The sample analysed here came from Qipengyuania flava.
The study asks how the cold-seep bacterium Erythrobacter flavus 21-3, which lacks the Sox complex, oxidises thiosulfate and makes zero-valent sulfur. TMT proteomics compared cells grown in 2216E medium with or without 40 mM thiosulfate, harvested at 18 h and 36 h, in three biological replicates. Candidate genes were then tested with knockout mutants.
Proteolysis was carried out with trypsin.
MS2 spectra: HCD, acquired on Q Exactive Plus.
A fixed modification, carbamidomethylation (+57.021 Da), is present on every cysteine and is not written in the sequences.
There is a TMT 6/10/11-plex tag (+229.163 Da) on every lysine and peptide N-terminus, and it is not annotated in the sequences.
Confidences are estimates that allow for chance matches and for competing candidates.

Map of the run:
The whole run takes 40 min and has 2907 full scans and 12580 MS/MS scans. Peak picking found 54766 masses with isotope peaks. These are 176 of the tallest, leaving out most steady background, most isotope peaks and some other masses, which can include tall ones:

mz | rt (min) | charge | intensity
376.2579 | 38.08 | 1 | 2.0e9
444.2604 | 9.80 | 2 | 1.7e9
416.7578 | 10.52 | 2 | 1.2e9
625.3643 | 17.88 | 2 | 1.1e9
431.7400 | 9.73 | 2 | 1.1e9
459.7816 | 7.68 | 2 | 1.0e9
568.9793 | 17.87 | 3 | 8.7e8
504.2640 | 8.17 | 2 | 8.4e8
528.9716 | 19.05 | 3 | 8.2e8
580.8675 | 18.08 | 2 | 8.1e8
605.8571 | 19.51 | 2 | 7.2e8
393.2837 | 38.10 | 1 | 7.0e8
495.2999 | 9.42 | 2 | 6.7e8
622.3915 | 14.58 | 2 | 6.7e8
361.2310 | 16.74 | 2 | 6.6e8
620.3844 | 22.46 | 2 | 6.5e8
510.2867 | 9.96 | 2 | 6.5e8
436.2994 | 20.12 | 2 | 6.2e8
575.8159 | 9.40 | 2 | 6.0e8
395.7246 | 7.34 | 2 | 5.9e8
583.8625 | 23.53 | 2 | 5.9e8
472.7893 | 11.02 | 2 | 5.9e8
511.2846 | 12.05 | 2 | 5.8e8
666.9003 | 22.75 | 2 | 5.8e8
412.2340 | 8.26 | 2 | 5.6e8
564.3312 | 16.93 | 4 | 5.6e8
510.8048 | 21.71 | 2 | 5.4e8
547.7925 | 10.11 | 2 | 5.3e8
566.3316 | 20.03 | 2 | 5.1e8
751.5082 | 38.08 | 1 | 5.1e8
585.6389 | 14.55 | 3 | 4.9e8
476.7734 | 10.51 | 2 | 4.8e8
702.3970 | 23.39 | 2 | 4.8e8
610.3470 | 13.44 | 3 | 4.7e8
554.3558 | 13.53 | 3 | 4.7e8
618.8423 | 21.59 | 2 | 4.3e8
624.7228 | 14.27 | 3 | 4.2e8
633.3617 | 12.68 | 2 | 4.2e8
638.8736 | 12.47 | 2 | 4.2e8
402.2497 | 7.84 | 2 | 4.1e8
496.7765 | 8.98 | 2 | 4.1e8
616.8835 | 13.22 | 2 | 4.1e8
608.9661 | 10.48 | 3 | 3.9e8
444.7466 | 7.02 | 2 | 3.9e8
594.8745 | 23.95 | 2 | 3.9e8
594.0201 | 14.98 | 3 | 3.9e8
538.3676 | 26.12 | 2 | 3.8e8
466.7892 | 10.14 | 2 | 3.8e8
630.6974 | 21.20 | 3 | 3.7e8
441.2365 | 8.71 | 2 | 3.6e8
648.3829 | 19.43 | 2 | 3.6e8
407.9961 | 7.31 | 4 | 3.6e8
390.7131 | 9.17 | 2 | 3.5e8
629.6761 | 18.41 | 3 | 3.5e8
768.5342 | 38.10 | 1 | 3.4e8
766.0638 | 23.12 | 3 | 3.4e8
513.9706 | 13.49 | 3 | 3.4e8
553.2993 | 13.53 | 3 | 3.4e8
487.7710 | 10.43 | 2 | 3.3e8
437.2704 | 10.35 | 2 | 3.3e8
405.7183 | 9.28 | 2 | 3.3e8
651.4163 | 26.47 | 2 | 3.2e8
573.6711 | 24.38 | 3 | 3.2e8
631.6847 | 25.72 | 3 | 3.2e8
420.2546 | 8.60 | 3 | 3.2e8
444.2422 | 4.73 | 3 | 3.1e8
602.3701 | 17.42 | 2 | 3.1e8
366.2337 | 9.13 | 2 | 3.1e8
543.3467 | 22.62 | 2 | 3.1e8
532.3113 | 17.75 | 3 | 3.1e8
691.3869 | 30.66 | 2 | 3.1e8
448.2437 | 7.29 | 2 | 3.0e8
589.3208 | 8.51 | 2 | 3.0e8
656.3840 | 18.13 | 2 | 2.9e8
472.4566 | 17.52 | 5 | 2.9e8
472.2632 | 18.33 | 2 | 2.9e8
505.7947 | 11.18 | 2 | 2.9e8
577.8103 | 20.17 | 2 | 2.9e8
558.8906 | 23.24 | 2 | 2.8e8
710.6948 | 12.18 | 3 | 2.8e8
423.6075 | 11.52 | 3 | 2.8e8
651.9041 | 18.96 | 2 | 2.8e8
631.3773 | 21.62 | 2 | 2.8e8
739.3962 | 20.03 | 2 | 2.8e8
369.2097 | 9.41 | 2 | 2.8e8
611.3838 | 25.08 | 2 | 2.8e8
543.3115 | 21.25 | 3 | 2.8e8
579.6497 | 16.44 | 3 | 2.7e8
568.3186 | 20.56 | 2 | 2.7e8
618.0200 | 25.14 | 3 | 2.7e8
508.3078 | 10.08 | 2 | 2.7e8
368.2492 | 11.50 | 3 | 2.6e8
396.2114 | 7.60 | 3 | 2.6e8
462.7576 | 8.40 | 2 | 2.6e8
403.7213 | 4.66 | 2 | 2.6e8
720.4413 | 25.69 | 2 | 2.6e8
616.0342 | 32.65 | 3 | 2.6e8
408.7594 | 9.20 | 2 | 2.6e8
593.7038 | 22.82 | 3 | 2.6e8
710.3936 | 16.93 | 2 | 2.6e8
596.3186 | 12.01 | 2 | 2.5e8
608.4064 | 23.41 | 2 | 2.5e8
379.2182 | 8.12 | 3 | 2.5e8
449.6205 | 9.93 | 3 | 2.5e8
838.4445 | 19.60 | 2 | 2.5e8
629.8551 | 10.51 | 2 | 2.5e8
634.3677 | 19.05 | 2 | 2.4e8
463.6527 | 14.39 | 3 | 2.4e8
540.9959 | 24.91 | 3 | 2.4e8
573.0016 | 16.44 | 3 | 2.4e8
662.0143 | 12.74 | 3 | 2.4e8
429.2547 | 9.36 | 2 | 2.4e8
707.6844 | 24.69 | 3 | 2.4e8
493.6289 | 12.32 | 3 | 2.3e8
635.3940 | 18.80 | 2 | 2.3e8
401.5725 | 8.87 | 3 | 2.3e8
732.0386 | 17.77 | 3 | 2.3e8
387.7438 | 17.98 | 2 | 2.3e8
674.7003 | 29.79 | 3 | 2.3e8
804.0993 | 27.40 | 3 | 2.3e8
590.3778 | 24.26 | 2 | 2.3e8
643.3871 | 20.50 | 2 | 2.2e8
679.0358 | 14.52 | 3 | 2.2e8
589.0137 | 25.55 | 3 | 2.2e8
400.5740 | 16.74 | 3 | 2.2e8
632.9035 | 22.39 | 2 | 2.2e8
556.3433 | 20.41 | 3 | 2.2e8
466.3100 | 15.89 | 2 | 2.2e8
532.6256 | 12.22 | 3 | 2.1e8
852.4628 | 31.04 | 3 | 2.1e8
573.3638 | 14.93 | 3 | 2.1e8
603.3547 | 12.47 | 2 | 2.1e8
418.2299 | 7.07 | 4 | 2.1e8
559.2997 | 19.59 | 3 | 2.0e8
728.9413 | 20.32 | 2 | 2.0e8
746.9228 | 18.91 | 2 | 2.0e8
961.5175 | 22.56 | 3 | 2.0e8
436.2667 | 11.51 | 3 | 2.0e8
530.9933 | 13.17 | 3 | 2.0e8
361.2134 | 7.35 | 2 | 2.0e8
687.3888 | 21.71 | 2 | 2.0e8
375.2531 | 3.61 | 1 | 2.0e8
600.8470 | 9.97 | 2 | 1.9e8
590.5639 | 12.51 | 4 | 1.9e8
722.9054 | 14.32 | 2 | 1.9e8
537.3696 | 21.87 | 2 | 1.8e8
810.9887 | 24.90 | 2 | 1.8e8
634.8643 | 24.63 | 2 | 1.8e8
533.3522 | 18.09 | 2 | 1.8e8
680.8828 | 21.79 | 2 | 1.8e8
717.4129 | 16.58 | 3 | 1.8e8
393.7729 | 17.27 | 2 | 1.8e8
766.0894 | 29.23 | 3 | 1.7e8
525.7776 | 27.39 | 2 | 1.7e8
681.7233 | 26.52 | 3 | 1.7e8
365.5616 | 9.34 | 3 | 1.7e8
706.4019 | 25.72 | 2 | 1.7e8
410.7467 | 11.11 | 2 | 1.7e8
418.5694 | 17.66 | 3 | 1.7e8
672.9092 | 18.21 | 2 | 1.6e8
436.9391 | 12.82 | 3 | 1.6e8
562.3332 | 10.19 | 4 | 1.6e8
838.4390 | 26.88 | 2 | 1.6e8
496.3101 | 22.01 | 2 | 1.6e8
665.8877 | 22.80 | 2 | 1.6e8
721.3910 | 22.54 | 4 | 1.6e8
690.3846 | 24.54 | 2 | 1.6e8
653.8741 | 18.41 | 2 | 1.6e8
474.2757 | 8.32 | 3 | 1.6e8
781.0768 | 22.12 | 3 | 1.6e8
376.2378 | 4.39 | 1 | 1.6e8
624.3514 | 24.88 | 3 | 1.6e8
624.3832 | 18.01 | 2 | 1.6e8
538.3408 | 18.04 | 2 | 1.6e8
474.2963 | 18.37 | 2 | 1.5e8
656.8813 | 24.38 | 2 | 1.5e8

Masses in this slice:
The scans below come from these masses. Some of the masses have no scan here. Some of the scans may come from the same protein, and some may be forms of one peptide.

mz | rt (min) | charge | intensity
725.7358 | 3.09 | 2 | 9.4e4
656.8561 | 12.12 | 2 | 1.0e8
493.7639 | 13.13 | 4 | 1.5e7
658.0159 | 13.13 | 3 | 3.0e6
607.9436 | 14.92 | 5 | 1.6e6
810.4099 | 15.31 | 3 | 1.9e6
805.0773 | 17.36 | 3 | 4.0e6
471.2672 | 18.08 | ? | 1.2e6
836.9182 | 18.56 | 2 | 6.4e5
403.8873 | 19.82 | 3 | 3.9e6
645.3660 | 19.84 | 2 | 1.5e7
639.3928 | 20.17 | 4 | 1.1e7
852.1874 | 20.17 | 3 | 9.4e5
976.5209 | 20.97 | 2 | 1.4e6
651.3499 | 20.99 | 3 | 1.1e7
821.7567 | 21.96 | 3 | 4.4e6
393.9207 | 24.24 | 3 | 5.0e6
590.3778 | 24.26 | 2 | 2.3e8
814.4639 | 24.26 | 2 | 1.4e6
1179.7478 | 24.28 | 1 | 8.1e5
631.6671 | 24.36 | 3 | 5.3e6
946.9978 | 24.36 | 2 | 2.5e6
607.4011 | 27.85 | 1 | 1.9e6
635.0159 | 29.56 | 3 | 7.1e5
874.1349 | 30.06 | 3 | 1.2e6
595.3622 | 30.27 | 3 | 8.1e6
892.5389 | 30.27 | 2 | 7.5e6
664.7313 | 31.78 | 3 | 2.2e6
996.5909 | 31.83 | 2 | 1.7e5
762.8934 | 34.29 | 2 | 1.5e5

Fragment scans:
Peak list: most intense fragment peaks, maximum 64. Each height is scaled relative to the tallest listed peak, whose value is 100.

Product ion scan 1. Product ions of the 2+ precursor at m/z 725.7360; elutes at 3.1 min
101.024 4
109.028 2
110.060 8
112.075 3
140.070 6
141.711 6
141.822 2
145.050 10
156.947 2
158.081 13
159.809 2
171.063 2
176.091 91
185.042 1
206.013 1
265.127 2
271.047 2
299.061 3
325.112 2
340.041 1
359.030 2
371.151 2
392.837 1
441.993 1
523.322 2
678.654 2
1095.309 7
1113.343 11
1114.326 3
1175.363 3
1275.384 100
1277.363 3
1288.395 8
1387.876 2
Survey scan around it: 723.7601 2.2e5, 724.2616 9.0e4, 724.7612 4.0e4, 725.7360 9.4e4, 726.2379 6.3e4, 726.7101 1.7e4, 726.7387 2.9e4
Interpreted peaks: none
Best match: unidentified

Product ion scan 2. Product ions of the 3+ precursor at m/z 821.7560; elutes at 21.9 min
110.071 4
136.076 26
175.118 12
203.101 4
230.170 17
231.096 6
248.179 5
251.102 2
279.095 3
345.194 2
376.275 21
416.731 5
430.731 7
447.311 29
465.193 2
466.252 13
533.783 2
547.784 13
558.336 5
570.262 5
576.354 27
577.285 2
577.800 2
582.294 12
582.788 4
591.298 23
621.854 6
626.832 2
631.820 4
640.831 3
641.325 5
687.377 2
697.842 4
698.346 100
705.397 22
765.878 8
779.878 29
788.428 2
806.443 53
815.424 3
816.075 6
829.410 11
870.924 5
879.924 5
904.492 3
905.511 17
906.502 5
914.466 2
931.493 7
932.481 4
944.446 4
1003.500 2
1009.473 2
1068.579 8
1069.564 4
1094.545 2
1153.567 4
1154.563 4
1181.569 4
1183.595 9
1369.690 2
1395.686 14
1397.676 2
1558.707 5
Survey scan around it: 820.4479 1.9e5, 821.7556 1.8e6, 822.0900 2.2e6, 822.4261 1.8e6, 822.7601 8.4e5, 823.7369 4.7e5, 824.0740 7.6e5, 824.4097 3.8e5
Interpreted peaks:
y_1	376.275
y_2	447.311
y_3	576.354
y_4	705.397
y_5	806.443
y_6	905.511
y_7	1068.579
y_8	1183.595
y_10	1369.690
b_6++	430.731
b_7	931.493
b_7++	466.252
b_8++	547.784
b_9++	591.298
b_10++	640.831
b_11	1395.686
b_11++	698.346
b_12++	779.878
b_13++	829.410
b_14++	879.924
b_15++	944.446
y_3-H2O	558.336
y_4-H2O	687.377
y_5-H2O	788.428
b_7-NH3	914.466
b_9-H2O++	582.294
b_9-NH3++	582.788
b_10-H2O++	631.820
b_14-H2O++	870.924
precursor-NH3+++	816.075
int(TE-CO)	203.101
int(TE)	231.096
int(YS)	251.102
int(DY)	279.095
int(YSVD)	465.193
immonium Y	136.076
intact tag	230.170
Best match: RGCSGLAYSVDYVTEEAK
Assignment confidence: near certain, 99%

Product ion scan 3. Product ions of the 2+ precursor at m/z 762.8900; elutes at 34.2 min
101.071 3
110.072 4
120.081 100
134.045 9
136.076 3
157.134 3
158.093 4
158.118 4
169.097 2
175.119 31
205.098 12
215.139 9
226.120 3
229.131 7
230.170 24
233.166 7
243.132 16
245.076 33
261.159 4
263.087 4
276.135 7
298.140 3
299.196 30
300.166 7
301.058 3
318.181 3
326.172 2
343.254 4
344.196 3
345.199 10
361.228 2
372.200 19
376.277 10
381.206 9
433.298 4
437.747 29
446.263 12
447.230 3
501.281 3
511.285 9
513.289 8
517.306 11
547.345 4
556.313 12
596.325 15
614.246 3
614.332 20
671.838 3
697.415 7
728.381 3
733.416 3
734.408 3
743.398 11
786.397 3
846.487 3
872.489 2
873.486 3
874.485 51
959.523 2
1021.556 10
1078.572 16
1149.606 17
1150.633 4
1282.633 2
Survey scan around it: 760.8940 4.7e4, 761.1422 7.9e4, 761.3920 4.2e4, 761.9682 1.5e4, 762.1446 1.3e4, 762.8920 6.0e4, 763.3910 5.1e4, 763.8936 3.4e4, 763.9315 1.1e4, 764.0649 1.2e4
Interpreted peaks:
y_1	134.045
y_2	263.087
b_1	345.199
b_3	513.289
b_4	614.332
b_6	874.485
b_7	1021.556
b_8	1078.572
b_9	1149.606
y_2-H2O	245.076
b_4-H2O	596.325
b_5-H2O	743.398
a_6	846.487
int(PA)	169.097
int(FG)	205.098
int(IE-CO)	215.139
int(FL-CO)	233.166
int(IE)	243.132
int(FL)	261.159
int(FGA)	276.135
int(LFG)	318.181
immonium F	120.081
intact tag	230.170
Best match: DPATFLFGAIED
Assignment confidence: near certain, 99%

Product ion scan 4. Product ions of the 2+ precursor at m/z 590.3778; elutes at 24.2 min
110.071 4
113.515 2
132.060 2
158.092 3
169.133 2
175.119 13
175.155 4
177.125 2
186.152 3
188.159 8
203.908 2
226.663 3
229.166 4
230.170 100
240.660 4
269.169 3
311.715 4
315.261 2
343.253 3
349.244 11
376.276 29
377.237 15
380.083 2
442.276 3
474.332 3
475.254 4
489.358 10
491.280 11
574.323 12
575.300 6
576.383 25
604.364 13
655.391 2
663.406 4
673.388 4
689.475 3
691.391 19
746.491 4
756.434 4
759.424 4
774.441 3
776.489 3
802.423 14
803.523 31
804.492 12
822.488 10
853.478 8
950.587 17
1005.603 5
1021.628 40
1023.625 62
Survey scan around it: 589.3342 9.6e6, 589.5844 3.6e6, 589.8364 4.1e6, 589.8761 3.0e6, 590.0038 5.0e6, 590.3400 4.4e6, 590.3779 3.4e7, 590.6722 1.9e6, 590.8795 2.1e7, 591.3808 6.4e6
Interpreted peaks:
y_1	376.276
y_2	489.358
y_3	576.383
y_4	689.475
y_5	746.491
y_6	803.523
b_1	377.237
b_3	491.280
b_4	604.364
b_5	691.391
b_6	804.492
b_5-H2O	673.388
a_1	349.244
a_5	663.406
a_6	776.489
intact tag	230.170
Best match: FGGLSLK
Assignment confidence: near certain, 99%

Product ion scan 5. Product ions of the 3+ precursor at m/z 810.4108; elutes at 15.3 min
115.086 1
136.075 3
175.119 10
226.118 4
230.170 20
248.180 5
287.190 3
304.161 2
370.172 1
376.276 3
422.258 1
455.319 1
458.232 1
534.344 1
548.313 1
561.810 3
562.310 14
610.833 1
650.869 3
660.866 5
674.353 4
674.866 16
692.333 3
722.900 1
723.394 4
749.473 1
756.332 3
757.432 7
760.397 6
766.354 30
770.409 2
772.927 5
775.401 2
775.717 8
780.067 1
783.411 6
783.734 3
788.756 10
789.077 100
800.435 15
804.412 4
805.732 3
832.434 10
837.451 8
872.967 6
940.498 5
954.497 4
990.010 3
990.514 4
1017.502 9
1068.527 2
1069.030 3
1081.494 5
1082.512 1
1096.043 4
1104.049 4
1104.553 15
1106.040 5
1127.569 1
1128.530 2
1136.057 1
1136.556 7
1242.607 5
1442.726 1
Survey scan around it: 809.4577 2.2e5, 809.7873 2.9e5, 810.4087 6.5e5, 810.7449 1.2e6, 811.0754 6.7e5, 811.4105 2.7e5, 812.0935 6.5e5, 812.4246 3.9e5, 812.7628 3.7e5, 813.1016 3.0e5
Interpreted peaks:
y_1	175.119
y_2	304.161
y_6	756.332
y_9	1081.494
y_12++	832.434
b_1	287.190
b_6	766.354
b_7++	562.310
b_8++	610.833
b_9++	674.866
b_10++	723.394
b_11++	772.927
b_12++	837.451
b_13++	872.967
b_14++	954.497
b_15++	990.010
y_4-CH4SO	458.232
y_6-CH4SO	692.333
y_9-CH4SO	1017.502
y_11-CH4SO	1242.607
y_12-CH4SO++	800.435
a_2	422.258
precursor-CH4SO+++	789.077
precursor-H2O+++	804.412
immonium Y	136.075
intact tag	230.170
b_15++ M+1	990.514
Best match: GYGGSDKPQPVEAYAM[Oxidation]ER
Assignment confidence: near certain, 99%

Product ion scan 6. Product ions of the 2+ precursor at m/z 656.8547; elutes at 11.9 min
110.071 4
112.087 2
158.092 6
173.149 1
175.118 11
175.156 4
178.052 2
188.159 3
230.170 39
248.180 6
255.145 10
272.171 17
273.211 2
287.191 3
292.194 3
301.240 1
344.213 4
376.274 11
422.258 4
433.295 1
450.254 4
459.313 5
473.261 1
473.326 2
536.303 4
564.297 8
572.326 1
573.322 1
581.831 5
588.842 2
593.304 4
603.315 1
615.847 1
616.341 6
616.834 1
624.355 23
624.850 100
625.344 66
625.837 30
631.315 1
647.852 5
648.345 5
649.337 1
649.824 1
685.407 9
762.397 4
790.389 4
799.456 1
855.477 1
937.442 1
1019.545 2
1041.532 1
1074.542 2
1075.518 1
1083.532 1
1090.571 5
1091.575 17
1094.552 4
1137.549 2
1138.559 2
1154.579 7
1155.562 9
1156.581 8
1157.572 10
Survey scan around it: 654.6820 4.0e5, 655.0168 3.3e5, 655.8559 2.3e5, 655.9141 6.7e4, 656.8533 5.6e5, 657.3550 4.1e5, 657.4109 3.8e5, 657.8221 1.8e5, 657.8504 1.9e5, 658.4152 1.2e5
Interpreted peaks:
y_1	376.274
b_1	287.191
b_2	450.254
b_3	564.297
b_5	790.389
y_2-CH4SO	459.313
y_4-CH4SO	685.407
a_2	422.258
a_3	536.303
a_5	762.397
precursor-CH4SO++	624.850
intact tag	230.170
Best match: GYNPEM[Oxidation]K
Assignment confidence: toss-up, 50%

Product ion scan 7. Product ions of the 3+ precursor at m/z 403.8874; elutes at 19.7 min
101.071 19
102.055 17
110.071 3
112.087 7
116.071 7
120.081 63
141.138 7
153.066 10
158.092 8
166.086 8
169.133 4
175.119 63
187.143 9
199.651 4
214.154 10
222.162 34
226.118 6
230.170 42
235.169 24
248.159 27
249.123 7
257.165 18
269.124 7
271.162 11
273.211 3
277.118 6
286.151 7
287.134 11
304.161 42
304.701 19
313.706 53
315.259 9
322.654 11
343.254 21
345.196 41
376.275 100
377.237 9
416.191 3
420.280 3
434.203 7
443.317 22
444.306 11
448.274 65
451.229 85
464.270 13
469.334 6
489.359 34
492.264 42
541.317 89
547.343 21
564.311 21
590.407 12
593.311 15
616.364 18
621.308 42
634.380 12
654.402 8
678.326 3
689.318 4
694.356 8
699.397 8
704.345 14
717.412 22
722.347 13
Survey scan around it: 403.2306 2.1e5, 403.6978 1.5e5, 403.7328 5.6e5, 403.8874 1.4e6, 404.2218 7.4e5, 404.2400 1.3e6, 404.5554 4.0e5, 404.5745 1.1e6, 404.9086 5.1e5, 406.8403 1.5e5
Interpreted peaks: none
Best match: unidentified

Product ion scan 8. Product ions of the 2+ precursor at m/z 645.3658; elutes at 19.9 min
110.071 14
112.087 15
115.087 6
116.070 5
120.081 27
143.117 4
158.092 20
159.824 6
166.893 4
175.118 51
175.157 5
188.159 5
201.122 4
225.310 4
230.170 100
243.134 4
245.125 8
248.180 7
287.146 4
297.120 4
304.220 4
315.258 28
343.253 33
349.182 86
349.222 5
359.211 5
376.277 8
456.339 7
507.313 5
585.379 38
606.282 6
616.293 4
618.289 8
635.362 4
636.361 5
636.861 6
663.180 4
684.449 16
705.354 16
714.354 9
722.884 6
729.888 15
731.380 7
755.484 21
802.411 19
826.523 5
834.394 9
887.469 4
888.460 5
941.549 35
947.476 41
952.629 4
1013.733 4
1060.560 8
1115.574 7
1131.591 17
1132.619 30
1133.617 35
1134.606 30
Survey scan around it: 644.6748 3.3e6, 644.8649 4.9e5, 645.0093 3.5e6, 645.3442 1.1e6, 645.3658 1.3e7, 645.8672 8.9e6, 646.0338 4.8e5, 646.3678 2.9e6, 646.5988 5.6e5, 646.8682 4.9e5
Interpreted peaks:
y_1	175.118
y_3	349.182
y_6	606.282
y_7	705.354
y_8	834.394
y_9	947.476
b_1	343.253
b_2	456.339
b_3	585.379
b_4	684.449
b_5	755.484
b_6	826.523
b_7	941.549
y_1-NH3	158.092
y_2-NH3	245.125
a_1	315.258
precursor-H2O++	636.361
int(LE)	243.134
immonium R-NH3	112.087
intact tag	230.170
precursor-H2O++ M+1	636.861
Best match: ILEVAADSSR
Assignment confidence: near certain, 99%
Another precursor seems to contribute: EDGSLALFRPEQNAR [z=3] - b_4 618.289, y_6 714.354, b_5 731.380, b_6 802.411

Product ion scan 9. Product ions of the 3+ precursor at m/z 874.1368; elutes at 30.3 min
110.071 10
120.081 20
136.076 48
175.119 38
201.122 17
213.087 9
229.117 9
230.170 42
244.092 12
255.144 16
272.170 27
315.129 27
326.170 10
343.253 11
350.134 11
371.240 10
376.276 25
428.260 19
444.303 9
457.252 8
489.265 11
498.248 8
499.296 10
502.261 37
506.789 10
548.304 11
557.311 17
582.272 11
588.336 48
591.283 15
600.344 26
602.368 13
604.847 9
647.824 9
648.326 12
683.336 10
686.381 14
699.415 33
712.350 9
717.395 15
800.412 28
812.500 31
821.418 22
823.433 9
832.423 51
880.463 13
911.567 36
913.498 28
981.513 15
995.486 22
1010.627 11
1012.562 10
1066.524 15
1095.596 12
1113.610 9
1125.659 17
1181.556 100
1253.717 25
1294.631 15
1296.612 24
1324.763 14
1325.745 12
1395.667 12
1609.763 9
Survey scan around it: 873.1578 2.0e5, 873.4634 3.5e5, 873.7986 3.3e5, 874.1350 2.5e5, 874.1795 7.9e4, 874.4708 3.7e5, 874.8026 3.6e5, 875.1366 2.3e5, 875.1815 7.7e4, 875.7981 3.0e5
Interpreted peaks: none
Best match: unassigned

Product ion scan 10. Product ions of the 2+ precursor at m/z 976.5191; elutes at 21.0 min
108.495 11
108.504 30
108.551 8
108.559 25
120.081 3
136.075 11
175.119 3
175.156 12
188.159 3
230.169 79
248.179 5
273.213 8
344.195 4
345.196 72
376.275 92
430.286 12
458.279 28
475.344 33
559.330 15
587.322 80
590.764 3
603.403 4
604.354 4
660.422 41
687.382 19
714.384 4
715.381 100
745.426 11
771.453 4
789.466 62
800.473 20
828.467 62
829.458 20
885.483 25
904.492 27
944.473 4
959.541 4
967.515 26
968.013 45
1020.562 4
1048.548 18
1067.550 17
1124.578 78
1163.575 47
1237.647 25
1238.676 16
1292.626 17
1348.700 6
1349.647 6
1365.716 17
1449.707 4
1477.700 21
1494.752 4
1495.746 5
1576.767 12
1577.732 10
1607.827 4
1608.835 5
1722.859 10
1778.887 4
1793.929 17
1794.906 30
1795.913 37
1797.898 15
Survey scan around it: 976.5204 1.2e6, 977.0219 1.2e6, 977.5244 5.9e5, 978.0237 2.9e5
Interpreted peaks:
y_1	376.275
y_2	475.344
y_3	603.403
y_4	660.422
y_5	789.466
y_6	904.492
y_7	1067.550
y_8	1124.578
y_9	1237.647
y_10	1365.716
y_11	1494.752
y_12	1607.827
b_1	345.196
b_2	458.279
b_3	587.322
b_4	715.381
b_5	828.467
b_6	885.483
b_7	1048.548
b_8	1163.575
b_9	1292.626
b_10	1349.647
b_11	1477.700
b_12	1576.767
y_5-H2O	771.453
y_10-NH3	1348.700
a_2	430.286
a_3	559.330
a_4	687.382
a_5	800.473
a_11	1449.707
precursor-H2O++	967.515
precursor-NH3++	968.013
immonium Y	136.075
intact tag	230.169
y_11 M+1	1495.746
y_12 M+1	1608.835
Best match: DLEQIGYDEGQVK
Assignment confidence: near certain, 99%

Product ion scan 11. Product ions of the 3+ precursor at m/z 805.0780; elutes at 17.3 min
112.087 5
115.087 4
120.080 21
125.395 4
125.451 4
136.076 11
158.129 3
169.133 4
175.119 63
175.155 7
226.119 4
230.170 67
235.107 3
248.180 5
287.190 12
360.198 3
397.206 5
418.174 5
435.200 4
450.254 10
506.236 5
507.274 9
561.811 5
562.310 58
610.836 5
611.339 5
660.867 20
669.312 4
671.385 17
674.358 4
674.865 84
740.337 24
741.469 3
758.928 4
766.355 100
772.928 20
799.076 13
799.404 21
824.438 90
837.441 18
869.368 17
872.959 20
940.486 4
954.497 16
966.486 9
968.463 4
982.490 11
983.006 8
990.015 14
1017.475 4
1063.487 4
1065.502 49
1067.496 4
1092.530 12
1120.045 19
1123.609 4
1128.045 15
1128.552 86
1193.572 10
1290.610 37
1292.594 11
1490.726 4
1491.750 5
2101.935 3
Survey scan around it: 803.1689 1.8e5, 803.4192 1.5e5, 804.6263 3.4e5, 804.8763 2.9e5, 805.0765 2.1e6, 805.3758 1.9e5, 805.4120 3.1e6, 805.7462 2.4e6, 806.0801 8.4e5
Relative to scan 5, the neutral mass is about 16.00 Da lighter. Recurring here: that scan's b_8++, b_9++, b_11++, b_12++, b_13++, b_14++, b_15++ and y_1. Moved by the same mass, divided by the ion's charge: that scan's y_6 to 740.337, y_9 to 1065.502, y_12++ to 824.438.
Interpreted peaks:
y_1	175.119
y_3	435.200
y_4	506.236
y_6	740.337
y_9	1065.502
y_10	1193.572
y_11	1290.610
y_12++	824.438
y_16++	982.490
b_1	287.190
b_2	450.254
b_3	507.274
b_6	766.355
b_7	1123.609
b_7++	562.310
b_8++	610.836
b_9++	674.865
b_11++	772.928
b_12++	837.441
b_13++	872.959
b_14++	954.497
b_15++	990.015
b_17++	1120.045
y_3-NH3	418.174
precursor-H2O+++	799.076
precursor-NH3+++	799.404
int(PQ)	226.119
int(AY)	235.107
int(PVEA)	397.206
immonium R-NH3	112.087
immonium Y	136.076
intact tag	230.170
b_8++ M+1	611.339
Best match: GYGGSDKPQPVEAYAMER
Assignment confidence: near certain, 99%

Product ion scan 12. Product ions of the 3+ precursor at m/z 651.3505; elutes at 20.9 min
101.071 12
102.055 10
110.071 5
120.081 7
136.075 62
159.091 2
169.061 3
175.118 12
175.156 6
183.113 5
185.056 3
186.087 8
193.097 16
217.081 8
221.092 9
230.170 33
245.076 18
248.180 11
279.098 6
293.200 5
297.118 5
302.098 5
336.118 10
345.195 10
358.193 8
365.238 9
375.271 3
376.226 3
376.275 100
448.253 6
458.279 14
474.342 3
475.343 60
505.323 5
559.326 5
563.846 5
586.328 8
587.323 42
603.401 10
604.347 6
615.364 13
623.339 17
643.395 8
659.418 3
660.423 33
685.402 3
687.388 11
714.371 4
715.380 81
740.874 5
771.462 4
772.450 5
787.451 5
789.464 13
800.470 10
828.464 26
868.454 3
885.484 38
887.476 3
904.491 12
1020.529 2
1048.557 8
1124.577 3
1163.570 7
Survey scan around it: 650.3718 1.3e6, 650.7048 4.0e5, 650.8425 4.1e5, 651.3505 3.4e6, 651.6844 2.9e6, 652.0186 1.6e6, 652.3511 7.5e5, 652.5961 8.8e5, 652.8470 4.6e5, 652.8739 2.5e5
The same neutral mass as scan 10, in a different charge state and at about the same time. Shared peaks include scan 10's b_8, y_1, y_2, y_3, y_4, y_5, y_6 and y_8.
Interpreted peaks:
y_1	376.275
y_2	475.343
y_3	603.401
y_4	660.423
y_5	789.464
y_6	904.491
y_8	1124.577
b_1	345.195
b_2	458.279
b_3	587.323
b_4	715.380
b_5	828.464
b_6	885.484
b_7	1048.557
b_8	1163.570
y_4-NH3	643.395
b_6-NH3	868.454
a_3	559.326
a_4	687.388
a_5	800.470
int(GQ)	186.087
int(GY-CO)	193.097
int(DE-CO)	217.081
int(GY)	221.092
int(DE)	245.076
int(YD)	279.098
int(DEG)	302.098
int(GYD)	336.118
immonium Q	101.071
immonium E	102.055
immonium Y	136.075
intact tag	230.170
Best match: DLEQIGYDEGQVK
Assignment confidence: near certain, 99%

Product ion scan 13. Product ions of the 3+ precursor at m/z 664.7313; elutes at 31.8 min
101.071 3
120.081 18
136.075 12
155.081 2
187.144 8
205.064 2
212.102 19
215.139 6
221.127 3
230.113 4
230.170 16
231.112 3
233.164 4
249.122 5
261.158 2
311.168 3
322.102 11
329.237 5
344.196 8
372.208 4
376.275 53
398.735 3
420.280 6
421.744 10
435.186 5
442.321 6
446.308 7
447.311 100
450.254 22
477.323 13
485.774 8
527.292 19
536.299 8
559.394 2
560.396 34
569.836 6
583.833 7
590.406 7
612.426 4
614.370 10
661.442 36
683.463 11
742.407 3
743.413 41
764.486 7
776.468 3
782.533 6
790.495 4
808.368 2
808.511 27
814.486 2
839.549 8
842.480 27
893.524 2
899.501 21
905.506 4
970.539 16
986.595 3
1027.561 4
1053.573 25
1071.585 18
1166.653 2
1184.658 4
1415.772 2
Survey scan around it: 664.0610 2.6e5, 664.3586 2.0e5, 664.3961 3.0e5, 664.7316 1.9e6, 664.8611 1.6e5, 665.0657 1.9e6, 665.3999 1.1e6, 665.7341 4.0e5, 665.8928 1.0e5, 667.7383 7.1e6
Interpreted peaks:
y_1	376.275
y_2	447.311
y_3	560.396
y_4	661.442
y_5	808.511
b_1	329.237
b_2	442.321
b_4	614.370
b_5	743.413
b_6	842.480
b_7	899.501
b_8	970.539
b_9	1071.585
b_10	1184.658
y_5-H2O	790.495
b_9-H2O	1053.573
b_10-H2O	1166.653
a_6	814.486
int(TL-CO)	187.144
int(GAT-H2O)	212.102
int(TL)	215.139
int(FT-CO)	221.127
int(GAT)	230.113
int(FT-H2O)	231.112
int(LF-CO)	233.164
int(FT)	249.122
int(LF)	261.158
immonium F	120.081
intact tag	230.170
Best match: VLGDEVGATLFTIAK
Assignment confidence: near certain, 99%

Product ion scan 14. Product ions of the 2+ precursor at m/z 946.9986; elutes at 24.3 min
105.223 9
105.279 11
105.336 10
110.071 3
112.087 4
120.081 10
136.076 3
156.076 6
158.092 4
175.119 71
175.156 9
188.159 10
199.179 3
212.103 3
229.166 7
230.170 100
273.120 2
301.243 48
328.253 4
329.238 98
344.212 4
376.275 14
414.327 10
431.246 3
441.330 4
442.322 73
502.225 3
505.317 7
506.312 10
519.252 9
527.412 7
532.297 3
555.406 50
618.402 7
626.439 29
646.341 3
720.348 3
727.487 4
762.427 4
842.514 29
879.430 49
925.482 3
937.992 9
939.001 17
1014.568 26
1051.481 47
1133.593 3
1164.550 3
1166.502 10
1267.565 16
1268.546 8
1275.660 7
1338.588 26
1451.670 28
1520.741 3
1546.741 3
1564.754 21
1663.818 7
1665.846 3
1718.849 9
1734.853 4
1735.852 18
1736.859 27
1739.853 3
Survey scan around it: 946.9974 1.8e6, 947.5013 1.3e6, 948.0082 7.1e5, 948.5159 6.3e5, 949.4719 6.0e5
Interpreted peaks:
y_1	175.119
y_5	519.252
y_8	879.430
y_10	1051.481
y_11	1166.502
y_12	1267.565
y_13	1338.588
y_14	1451.670
y_15	1564.754
b_1	329.238
b_2	442.322
b_3	555.406
b_4	626.439
b_5	727.487
b_6	842.514
b_8	1014.568
b_10	1275.660
y_1-NH3	158.092
y_2-NH3	273.120
y_5-NH3	502.225
y_15-H2O	1546.741
a_1	301.243
a_2	414.327
a_3	527.412
precursor-H2O++	937.992
immonium R-NH3	112.087
immonium F	120.081
intact tag	230.170
Best match: VILATDGDFNVGTADR
Assignment confidence: near certain, 99%

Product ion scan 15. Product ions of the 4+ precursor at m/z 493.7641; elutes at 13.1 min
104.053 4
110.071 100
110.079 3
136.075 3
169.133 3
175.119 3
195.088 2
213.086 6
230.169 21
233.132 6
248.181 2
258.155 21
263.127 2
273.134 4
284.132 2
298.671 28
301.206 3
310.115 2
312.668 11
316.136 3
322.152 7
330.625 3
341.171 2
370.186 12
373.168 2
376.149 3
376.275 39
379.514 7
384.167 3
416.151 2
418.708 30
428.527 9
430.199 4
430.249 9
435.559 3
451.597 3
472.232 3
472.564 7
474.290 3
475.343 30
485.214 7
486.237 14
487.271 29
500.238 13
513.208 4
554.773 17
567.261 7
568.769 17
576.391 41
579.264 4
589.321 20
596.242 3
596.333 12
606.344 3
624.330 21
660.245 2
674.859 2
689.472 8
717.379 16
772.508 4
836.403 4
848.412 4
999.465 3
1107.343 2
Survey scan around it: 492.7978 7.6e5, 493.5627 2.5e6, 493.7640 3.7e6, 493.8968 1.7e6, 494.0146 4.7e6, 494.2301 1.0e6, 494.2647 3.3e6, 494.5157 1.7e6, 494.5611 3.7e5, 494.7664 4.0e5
Interpreted peaks:
y_1	376.275
y_2	475.343
y_3	576.391
y_4	689.472
y_9++	674.859
b_1	301.206
b_2	430.249
b_3	487.271
b_4	624.330
b_4++	312.668
b_6	836.403
b_6++	418.708
b_7	999.465
b_7++	500.238
b_8++	568.769
b_8+++	379.514
b_9+++	428.527
y_5-CH4SO	772.508
a_4	596.333
int(GH)	195.088
int(PD)	213.086
int(PDY)	376.149
int(HPDY)	513.208
int(PDYHM[Oxidation])	660.245
immonium M	104.053
immonium H	110.071
immonium Y	136.075
intact tag	230.169
Best match: AEGHPDYHM[Oxidation]ITVK
Assignment confidence: near certain, 99%

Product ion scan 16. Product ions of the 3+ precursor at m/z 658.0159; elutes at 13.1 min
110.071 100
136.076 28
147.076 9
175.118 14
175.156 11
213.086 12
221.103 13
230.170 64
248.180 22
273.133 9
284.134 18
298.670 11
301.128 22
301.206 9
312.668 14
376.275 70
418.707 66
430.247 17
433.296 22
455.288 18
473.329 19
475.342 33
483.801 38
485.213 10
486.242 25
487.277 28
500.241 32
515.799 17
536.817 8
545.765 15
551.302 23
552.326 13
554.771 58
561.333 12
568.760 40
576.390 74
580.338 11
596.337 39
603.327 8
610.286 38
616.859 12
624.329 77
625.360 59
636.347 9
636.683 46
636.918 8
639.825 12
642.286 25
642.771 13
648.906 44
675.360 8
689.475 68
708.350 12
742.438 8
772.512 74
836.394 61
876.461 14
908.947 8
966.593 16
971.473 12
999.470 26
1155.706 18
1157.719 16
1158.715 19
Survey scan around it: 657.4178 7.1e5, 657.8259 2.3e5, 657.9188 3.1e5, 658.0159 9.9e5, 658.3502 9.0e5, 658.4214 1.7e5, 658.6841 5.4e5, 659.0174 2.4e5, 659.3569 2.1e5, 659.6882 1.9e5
Same neutral mass as scan 15, at another charge and at about the same time. The peaks in common include scan 15's b_4++, b_6++, b_7, b_7++, y_1, y_2, y_3 and y_4.
Interpreted peaks:
y_1	376.275
y_2	475.342
y_3	576.390
y_4	689.475
b_1	301.206
b_2	430.247
b_4	624.329
b_4++	312.668
b_6++	418.707
b_7	999.470
b_7++	500.241
b_9++	642.286
y_5-CH4SO	772.512
a_4	596.337
a_7	971.473
precursor-CH4SO+++	636.683
int(PD)	213.086
int(YH-CO)	273.133
int(YH)	301.128
immonium H	110.071
immonium Y	136.076
intact tag	230.170
Best match: AEGHPDYHM[Oxidation]ITVK
Assignment confidence: near certain, 99%

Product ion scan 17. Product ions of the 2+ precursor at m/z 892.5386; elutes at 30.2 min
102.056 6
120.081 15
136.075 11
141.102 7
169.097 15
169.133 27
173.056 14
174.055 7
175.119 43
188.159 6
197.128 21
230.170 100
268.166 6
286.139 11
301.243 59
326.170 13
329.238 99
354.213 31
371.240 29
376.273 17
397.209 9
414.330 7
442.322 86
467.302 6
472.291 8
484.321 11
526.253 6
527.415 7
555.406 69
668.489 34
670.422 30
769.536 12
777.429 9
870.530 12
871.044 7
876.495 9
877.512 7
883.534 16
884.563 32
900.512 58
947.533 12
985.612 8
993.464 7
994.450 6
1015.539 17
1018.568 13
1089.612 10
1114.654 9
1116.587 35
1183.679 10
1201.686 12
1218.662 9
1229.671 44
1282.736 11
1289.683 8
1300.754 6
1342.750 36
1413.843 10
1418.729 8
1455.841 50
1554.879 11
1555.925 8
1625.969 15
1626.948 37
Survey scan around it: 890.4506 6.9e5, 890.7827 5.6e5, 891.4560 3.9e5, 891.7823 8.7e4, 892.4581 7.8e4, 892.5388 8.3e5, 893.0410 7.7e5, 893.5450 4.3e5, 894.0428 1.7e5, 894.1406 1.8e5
Interpreted peaks:
y_1	175.119
y_3	371.240
y_4	484.321
y_6	670.422
y_8	900.512
y_9	1015.539
y_10	1116.587
y_11	1229.671
y_12	1342.750
y_13	1455.841
b_1	329.238
b_2	442.322
b_3	555.406
b_4	668.489
b_5	769.536
b_6	884.563
b_7	985.612
b_8	1114.654
b_9	1201.686
b_10	1300.754
b_11	1413.843
y_3-NH3	354.213
b_9-H2O	1183.679
b_10-H2O	1282.736
a_1	301.243
a_2	414.330
a_3	527.415
precursor-H2O++	883.534
int(PV-CO)	169.133
int(PV)	197.128
immonium E	102.056
intact tag	230.170
Best match: VLLLTDTESVLPVR
Assignment confidence: near certain, 99%

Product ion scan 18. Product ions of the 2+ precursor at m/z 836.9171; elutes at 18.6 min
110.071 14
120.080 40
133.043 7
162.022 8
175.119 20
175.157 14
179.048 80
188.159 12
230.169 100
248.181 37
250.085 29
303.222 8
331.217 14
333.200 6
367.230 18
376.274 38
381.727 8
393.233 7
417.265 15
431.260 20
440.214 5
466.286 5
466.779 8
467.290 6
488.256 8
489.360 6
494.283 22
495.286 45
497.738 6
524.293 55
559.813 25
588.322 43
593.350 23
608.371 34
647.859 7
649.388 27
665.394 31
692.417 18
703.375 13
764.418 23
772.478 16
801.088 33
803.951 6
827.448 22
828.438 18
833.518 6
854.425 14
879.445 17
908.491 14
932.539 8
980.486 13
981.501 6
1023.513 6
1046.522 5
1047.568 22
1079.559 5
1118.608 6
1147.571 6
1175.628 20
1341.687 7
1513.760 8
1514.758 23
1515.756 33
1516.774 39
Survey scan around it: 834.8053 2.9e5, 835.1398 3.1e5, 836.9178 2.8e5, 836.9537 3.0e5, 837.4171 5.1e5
Interpreted peaks:
y_1	179.048
y_2	250.085
b_1	367.230
b_2	495.286
b_3	608.371
b_4	665.394
b_7	932.539
b_7++	466.779
b_8	1047.568
b_8++	524.293
b_9	1118.608
b_9++	559.813
b_10	1175.628
b_10++	588.322
b_12-H2O++	703.375
a_2	467.290
immonium H	110.071
immonium F	120.080
immonium C(cam)	133.043
intact tag	230.169
Best match: HQIGPVADAGFTAC
Assignment confidence: near certain, 99%

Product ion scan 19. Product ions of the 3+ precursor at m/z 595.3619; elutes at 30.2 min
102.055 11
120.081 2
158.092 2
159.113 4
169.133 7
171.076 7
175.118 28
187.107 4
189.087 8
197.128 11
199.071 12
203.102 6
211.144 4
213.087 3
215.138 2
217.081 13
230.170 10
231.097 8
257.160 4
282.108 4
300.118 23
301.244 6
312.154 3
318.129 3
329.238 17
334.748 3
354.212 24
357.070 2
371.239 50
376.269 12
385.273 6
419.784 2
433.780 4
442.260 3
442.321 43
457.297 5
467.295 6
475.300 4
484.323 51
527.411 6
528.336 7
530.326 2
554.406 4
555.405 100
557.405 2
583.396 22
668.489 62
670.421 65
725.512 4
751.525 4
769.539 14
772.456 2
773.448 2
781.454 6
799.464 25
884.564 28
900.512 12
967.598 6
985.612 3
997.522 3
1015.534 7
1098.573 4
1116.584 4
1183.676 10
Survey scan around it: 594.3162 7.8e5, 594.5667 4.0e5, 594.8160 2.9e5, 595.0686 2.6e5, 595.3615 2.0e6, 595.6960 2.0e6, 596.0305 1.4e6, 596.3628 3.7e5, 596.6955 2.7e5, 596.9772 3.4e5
Same neutral mass as scan 17, in a different charge state and at about the same time. Recurring here: that scan's b_7, y_1, y_3, y_4, y_6, y_8, y_9 and y_10.
Interpreted peaks:
y_1	175.118
y_3	371.239
y_4	484.323
y_5	583.396
y_6	670.421
y_7	799.464
y_8	900.512
y_9	1015.534
y_10	1116.584
b_1	329.238
b_2	442.321
b_3	555.405
b_4	668.489
b_5	769.539
b_6	884.564
b_7	985.612
y_1-NH3	158.092
y_2-NH3	257.160
y_3-NH3	354.212
y_4-NH3	467.295
y_7-H2O	781.454
y_9-H2O	997.522
y_10-H2O	1098.573
b_5-H2O	751.525
b_7-H2O	967.598
b_9-H2O	1183.676
a_1	301.244
a_3	527.411
int(SV-CO)	159.113
int(PV-CO)	169.133
int(SV)	187.107
int(TD-CO)	189.087
int(PV)	197.128
int(TD-H2O)	199.071
int(TE-CO)	203.102
int(LP)	211.144
int(TE-H2O)	213.087
int(LT)	215.138
int(TD)	217.081
int(TE)	231.097
int(TDT-H2O)	300.118
int(TDT)	318.129
immonium E	102.055
intact tag	230.170
Best match: VLLLTDTESVLPVR
Assignment confidence: near certain, 99%

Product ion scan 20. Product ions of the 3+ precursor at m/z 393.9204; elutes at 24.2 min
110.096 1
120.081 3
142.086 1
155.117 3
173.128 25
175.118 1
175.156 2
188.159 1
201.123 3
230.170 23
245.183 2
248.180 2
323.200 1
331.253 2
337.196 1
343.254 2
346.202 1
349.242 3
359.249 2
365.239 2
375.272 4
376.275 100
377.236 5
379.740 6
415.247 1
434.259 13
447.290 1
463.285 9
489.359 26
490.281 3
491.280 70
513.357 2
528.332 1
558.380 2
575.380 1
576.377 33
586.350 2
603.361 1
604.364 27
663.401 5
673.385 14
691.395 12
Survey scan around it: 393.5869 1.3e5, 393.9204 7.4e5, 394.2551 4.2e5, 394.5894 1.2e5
Same neutral mass as scan 4, in a different charge state and at about the same time. Shared peaks include scan 4's b_1, b_3, b_4, b_5, y_1 and y_2.
Interpreted peaks:
y_1	376.275
y_2	489.359
y_2++	245.183
b_1	377.236
b_2	434.259
b_3	491.280
b_4	604.364
b_5	691.395
y_1-NH3	359.249
y_3-H2O	558.380
y_5-NH3++	365.239
b_4-H2O	586.350
b_5-H2O	673.385
a_1	349.242
a_3	463.285
a_5	663.401
int(LS-CO)	173.128
int(LS)	201.123
immonium F	120.081
intact tag	230.170
Best match: FGGLSLK
Assignment confidence: near certain, 99%

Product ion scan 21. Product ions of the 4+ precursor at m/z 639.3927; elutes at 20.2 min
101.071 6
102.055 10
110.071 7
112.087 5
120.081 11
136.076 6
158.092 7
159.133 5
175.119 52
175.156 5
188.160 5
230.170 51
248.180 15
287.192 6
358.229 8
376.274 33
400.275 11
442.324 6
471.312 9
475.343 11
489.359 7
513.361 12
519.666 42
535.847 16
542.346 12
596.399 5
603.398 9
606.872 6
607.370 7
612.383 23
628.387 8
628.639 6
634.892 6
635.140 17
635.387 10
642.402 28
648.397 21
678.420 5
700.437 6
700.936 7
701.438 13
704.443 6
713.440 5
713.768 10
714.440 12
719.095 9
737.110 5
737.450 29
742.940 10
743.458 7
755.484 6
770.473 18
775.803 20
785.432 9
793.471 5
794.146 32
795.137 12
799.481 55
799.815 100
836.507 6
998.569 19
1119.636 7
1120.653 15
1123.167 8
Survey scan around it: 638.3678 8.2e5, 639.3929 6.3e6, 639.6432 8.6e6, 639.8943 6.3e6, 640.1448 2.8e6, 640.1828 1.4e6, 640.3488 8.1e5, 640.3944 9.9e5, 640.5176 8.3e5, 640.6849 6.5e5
Interpreted peaks:
y_1	175.119
y_6	612.383
y_8++	535.847
y_10+++	519.666
y_11++	836.507
y_15+++	719.095
b_1	287.192
b_2	400.275
b_3	513.361
b_4	642.402
b_5	755.484
b_7	998.569
b_8++	678.420
b_9++	742.940
b_10++	793.471
b_11+++	648.397
b_13+++	713.768
b_14+++	737.450
b_15+++	770.473
b_16+++	794.146
y_1-NH3	158.092
precursor-H2O++++	634.892
precursor-NH3++++	635.140
immonium Q	101.071
immonium E	102.055
immonium R-NH3	112.087
intact tag	230.170
precursor-NH3++++ M+1	635.387
Best match: GLLELQDKETKPVAVAR
Assignment confidence: near certain, 99%

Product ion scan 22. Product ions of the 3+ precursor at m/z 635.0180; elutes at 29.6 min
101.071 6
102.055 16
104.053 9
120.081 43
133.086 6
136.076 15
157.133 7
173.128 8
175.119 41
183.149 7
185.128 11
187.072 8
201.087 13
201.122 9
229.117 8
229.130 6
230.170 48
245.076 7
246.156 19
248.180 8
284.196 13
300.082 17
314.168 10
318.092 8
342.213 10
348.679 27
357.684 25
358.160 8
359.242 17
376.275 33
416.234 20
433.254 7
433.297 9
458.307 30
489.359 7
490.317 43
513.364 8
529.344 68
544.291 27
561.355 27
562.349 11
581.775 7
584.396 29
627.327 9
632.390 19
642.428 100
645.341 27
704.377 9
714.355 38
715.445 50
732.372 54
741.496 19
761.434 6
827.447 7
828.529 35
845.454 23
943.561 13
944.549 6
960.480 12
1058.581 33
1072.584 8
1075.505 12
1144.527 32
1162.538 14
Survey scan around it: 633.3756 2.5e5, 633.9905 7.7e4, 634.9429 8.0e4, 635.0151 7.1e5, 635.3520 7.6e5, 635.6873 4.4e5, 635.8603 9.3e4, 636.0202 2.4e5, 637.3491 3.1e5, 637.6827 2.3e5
Interpreted peaks:
y_1	175.119
y_2	246.156
y_3	359.242
y_4	458.307
y_5	529.344
y_6	642.428
y_7	741.496
y_8	828.529
y_9	943.561
y_10	1058.581
b_2	416.234
b_3	544.291
b_4	645.341
b_5	732.372
b_6	845.454
b_7	960.480
b_8	1075.505
b_9	1162.538
y_2-NH3	229.130
y_3-NH3	342.213
b_4-H2O	627.327
b_5-H2O	714.355
b_6-H2O	827.447
b_9-H2O	1144.527
a_5	704.377
int(LA-CO)	157.133
int(SI-CO)	173.128
int(LA)	185.128
int(SI)	201.122
int(ID)	229.117
int(VLA)	284.196
int(DDS-H2O)	300.082
int(DDS)	318.092
immonium Q	101.071
immonium E	102.055
intact tag	230.170
Best match: GEQTSIDDSVLAVLAR
Assignment confidence: near certain, 99%

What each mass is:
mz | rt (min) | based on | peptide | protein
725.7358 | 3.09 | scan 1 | unknown | -
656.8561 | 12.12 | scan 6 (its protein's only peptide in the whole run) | GYNPEM[Oxidation]K (uncertain) | N-acetyltransferase (A0A3T1CL56), if the peptide is right (rests on one peptide)
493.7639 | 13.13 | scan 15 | AEGHPDYHM[Oxidation]ITVK | rpmE
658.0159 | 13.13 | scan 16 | AEGHPDYHM[Oxidation]ITVK | rpmE
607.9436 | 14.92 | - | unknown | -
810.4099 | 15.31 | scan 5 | GYGGSDKPQPVEAYAM[Oxidation]ER | ephA
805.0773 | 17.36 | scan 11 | GYGGSDKPQPVEAYAMER | ephA
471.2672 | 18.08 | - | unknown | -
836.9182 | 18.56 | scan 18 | HQIGPVADAGFTAC | ephA
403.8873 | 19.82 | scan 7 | unknown | -
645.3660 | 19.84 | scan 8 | ILEVAADSSR | Cell shape-determining protein MreC (A0A5P6NCG6)
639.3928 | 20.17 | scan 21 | GLLELQDKETKPVAVAR | Cell shape-determining protein MreC (A0A5P6NCG6)
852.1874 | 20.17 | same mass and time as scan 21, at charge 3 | GLLELQDKETKPVAVAR | Cell shape-determining protein MreC (A0A5P6NCG6)
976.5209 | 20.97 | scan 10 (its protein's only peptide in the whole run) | DLEQIGYDEGQVK | Cytochrome c1 (A0A3T1CEN1) (rests on one peptide)
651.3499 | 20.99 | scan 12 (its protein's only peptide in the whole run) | DLEQIGYDEGQVK | Cytochrome c1 (A0A3T1CEN1) (rests on one peptide)
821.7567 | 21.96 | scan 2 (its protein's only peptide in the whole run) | RGCSGLAYSVDYVTEEAK | Iron-sulfur cluster assembly accessory protein (A0A5P6N8N5) (rests on one peptide)
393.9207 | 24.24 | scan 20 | FGGLSLK | rpmE
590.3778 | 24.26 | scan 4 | FGGLSLK | rpmE
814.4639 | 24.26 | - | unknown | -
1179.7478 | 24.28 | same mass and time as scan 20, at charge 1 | FGGLSLK | rpmE
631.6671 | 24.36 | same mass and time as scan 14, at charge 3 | VILATDGDFNVGTADR | DUF3520 domain-containing protein (A0A5P6NE31)
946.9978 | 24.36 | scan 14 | VILATDGDFNVGTADR | DUF3520 domain-containing protein (A0A5P6NE31)
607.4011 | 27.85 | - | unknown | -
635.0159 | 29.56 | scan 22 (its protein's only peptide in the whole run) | GEQTSIDDSVLAVLAR | Cation-transporting P-type ATPase (A0A5P6N7T6) (rests on one peptide)
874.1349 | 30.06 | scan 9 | unknown | -
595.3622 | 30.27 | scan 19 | VLLLTDTESVLPVR | Cell shape-determining protein MreC (A0A5P6NCG6)
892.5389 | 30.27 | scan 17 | VLLLTDTESVLPVR | Cell shape-determining protein MreC (A0A5P6NCG6)
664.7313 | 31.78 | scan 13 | VLGDEVGATLFTIAK | DUF3520 domain-containing protein (A0A5P6NE31)
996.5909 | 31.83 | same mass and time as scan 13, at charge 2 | VLGDEVGATLFTIAK | DUF3520 domain-containing protein (A0A5P6NE31)
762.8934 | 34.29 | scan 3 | DPATFLFGAIED | ephA

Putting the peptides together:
- Scans 3, 5, 11 and 18: 3 peptides of Epoxide hydrolase (ephA, A0A3T1CHQ9, Qipengyuania flava). These scans cover residues 40-53, 59-76 and 265-276 of its 319 residues.
- Scans 4, 15, 16 and 20: 2 peptides of 50S ribosomal protein L31 (rpmE, A0A3T1CHY9, Qipengyuania flava). These scans cover residues 3-15 and 67-73 of its 75 residues.
- Scans 8, 17, 19 and 21: 3 peptides of Cell shape-determining protein MreC (D0Y83_10455, A0A5P6NCG6, Qipengyuania flava). These scans cover residues 118-134 and 173-196 of its 296 residues.
- Scans 13 and 14: 2 peptides of DUF3520 domain-containing protein (D0Y83_14010, A0A5P6NE31, Qipengyuania flava). These scans cover residues 312-327 and 382-396 of its 568 residues.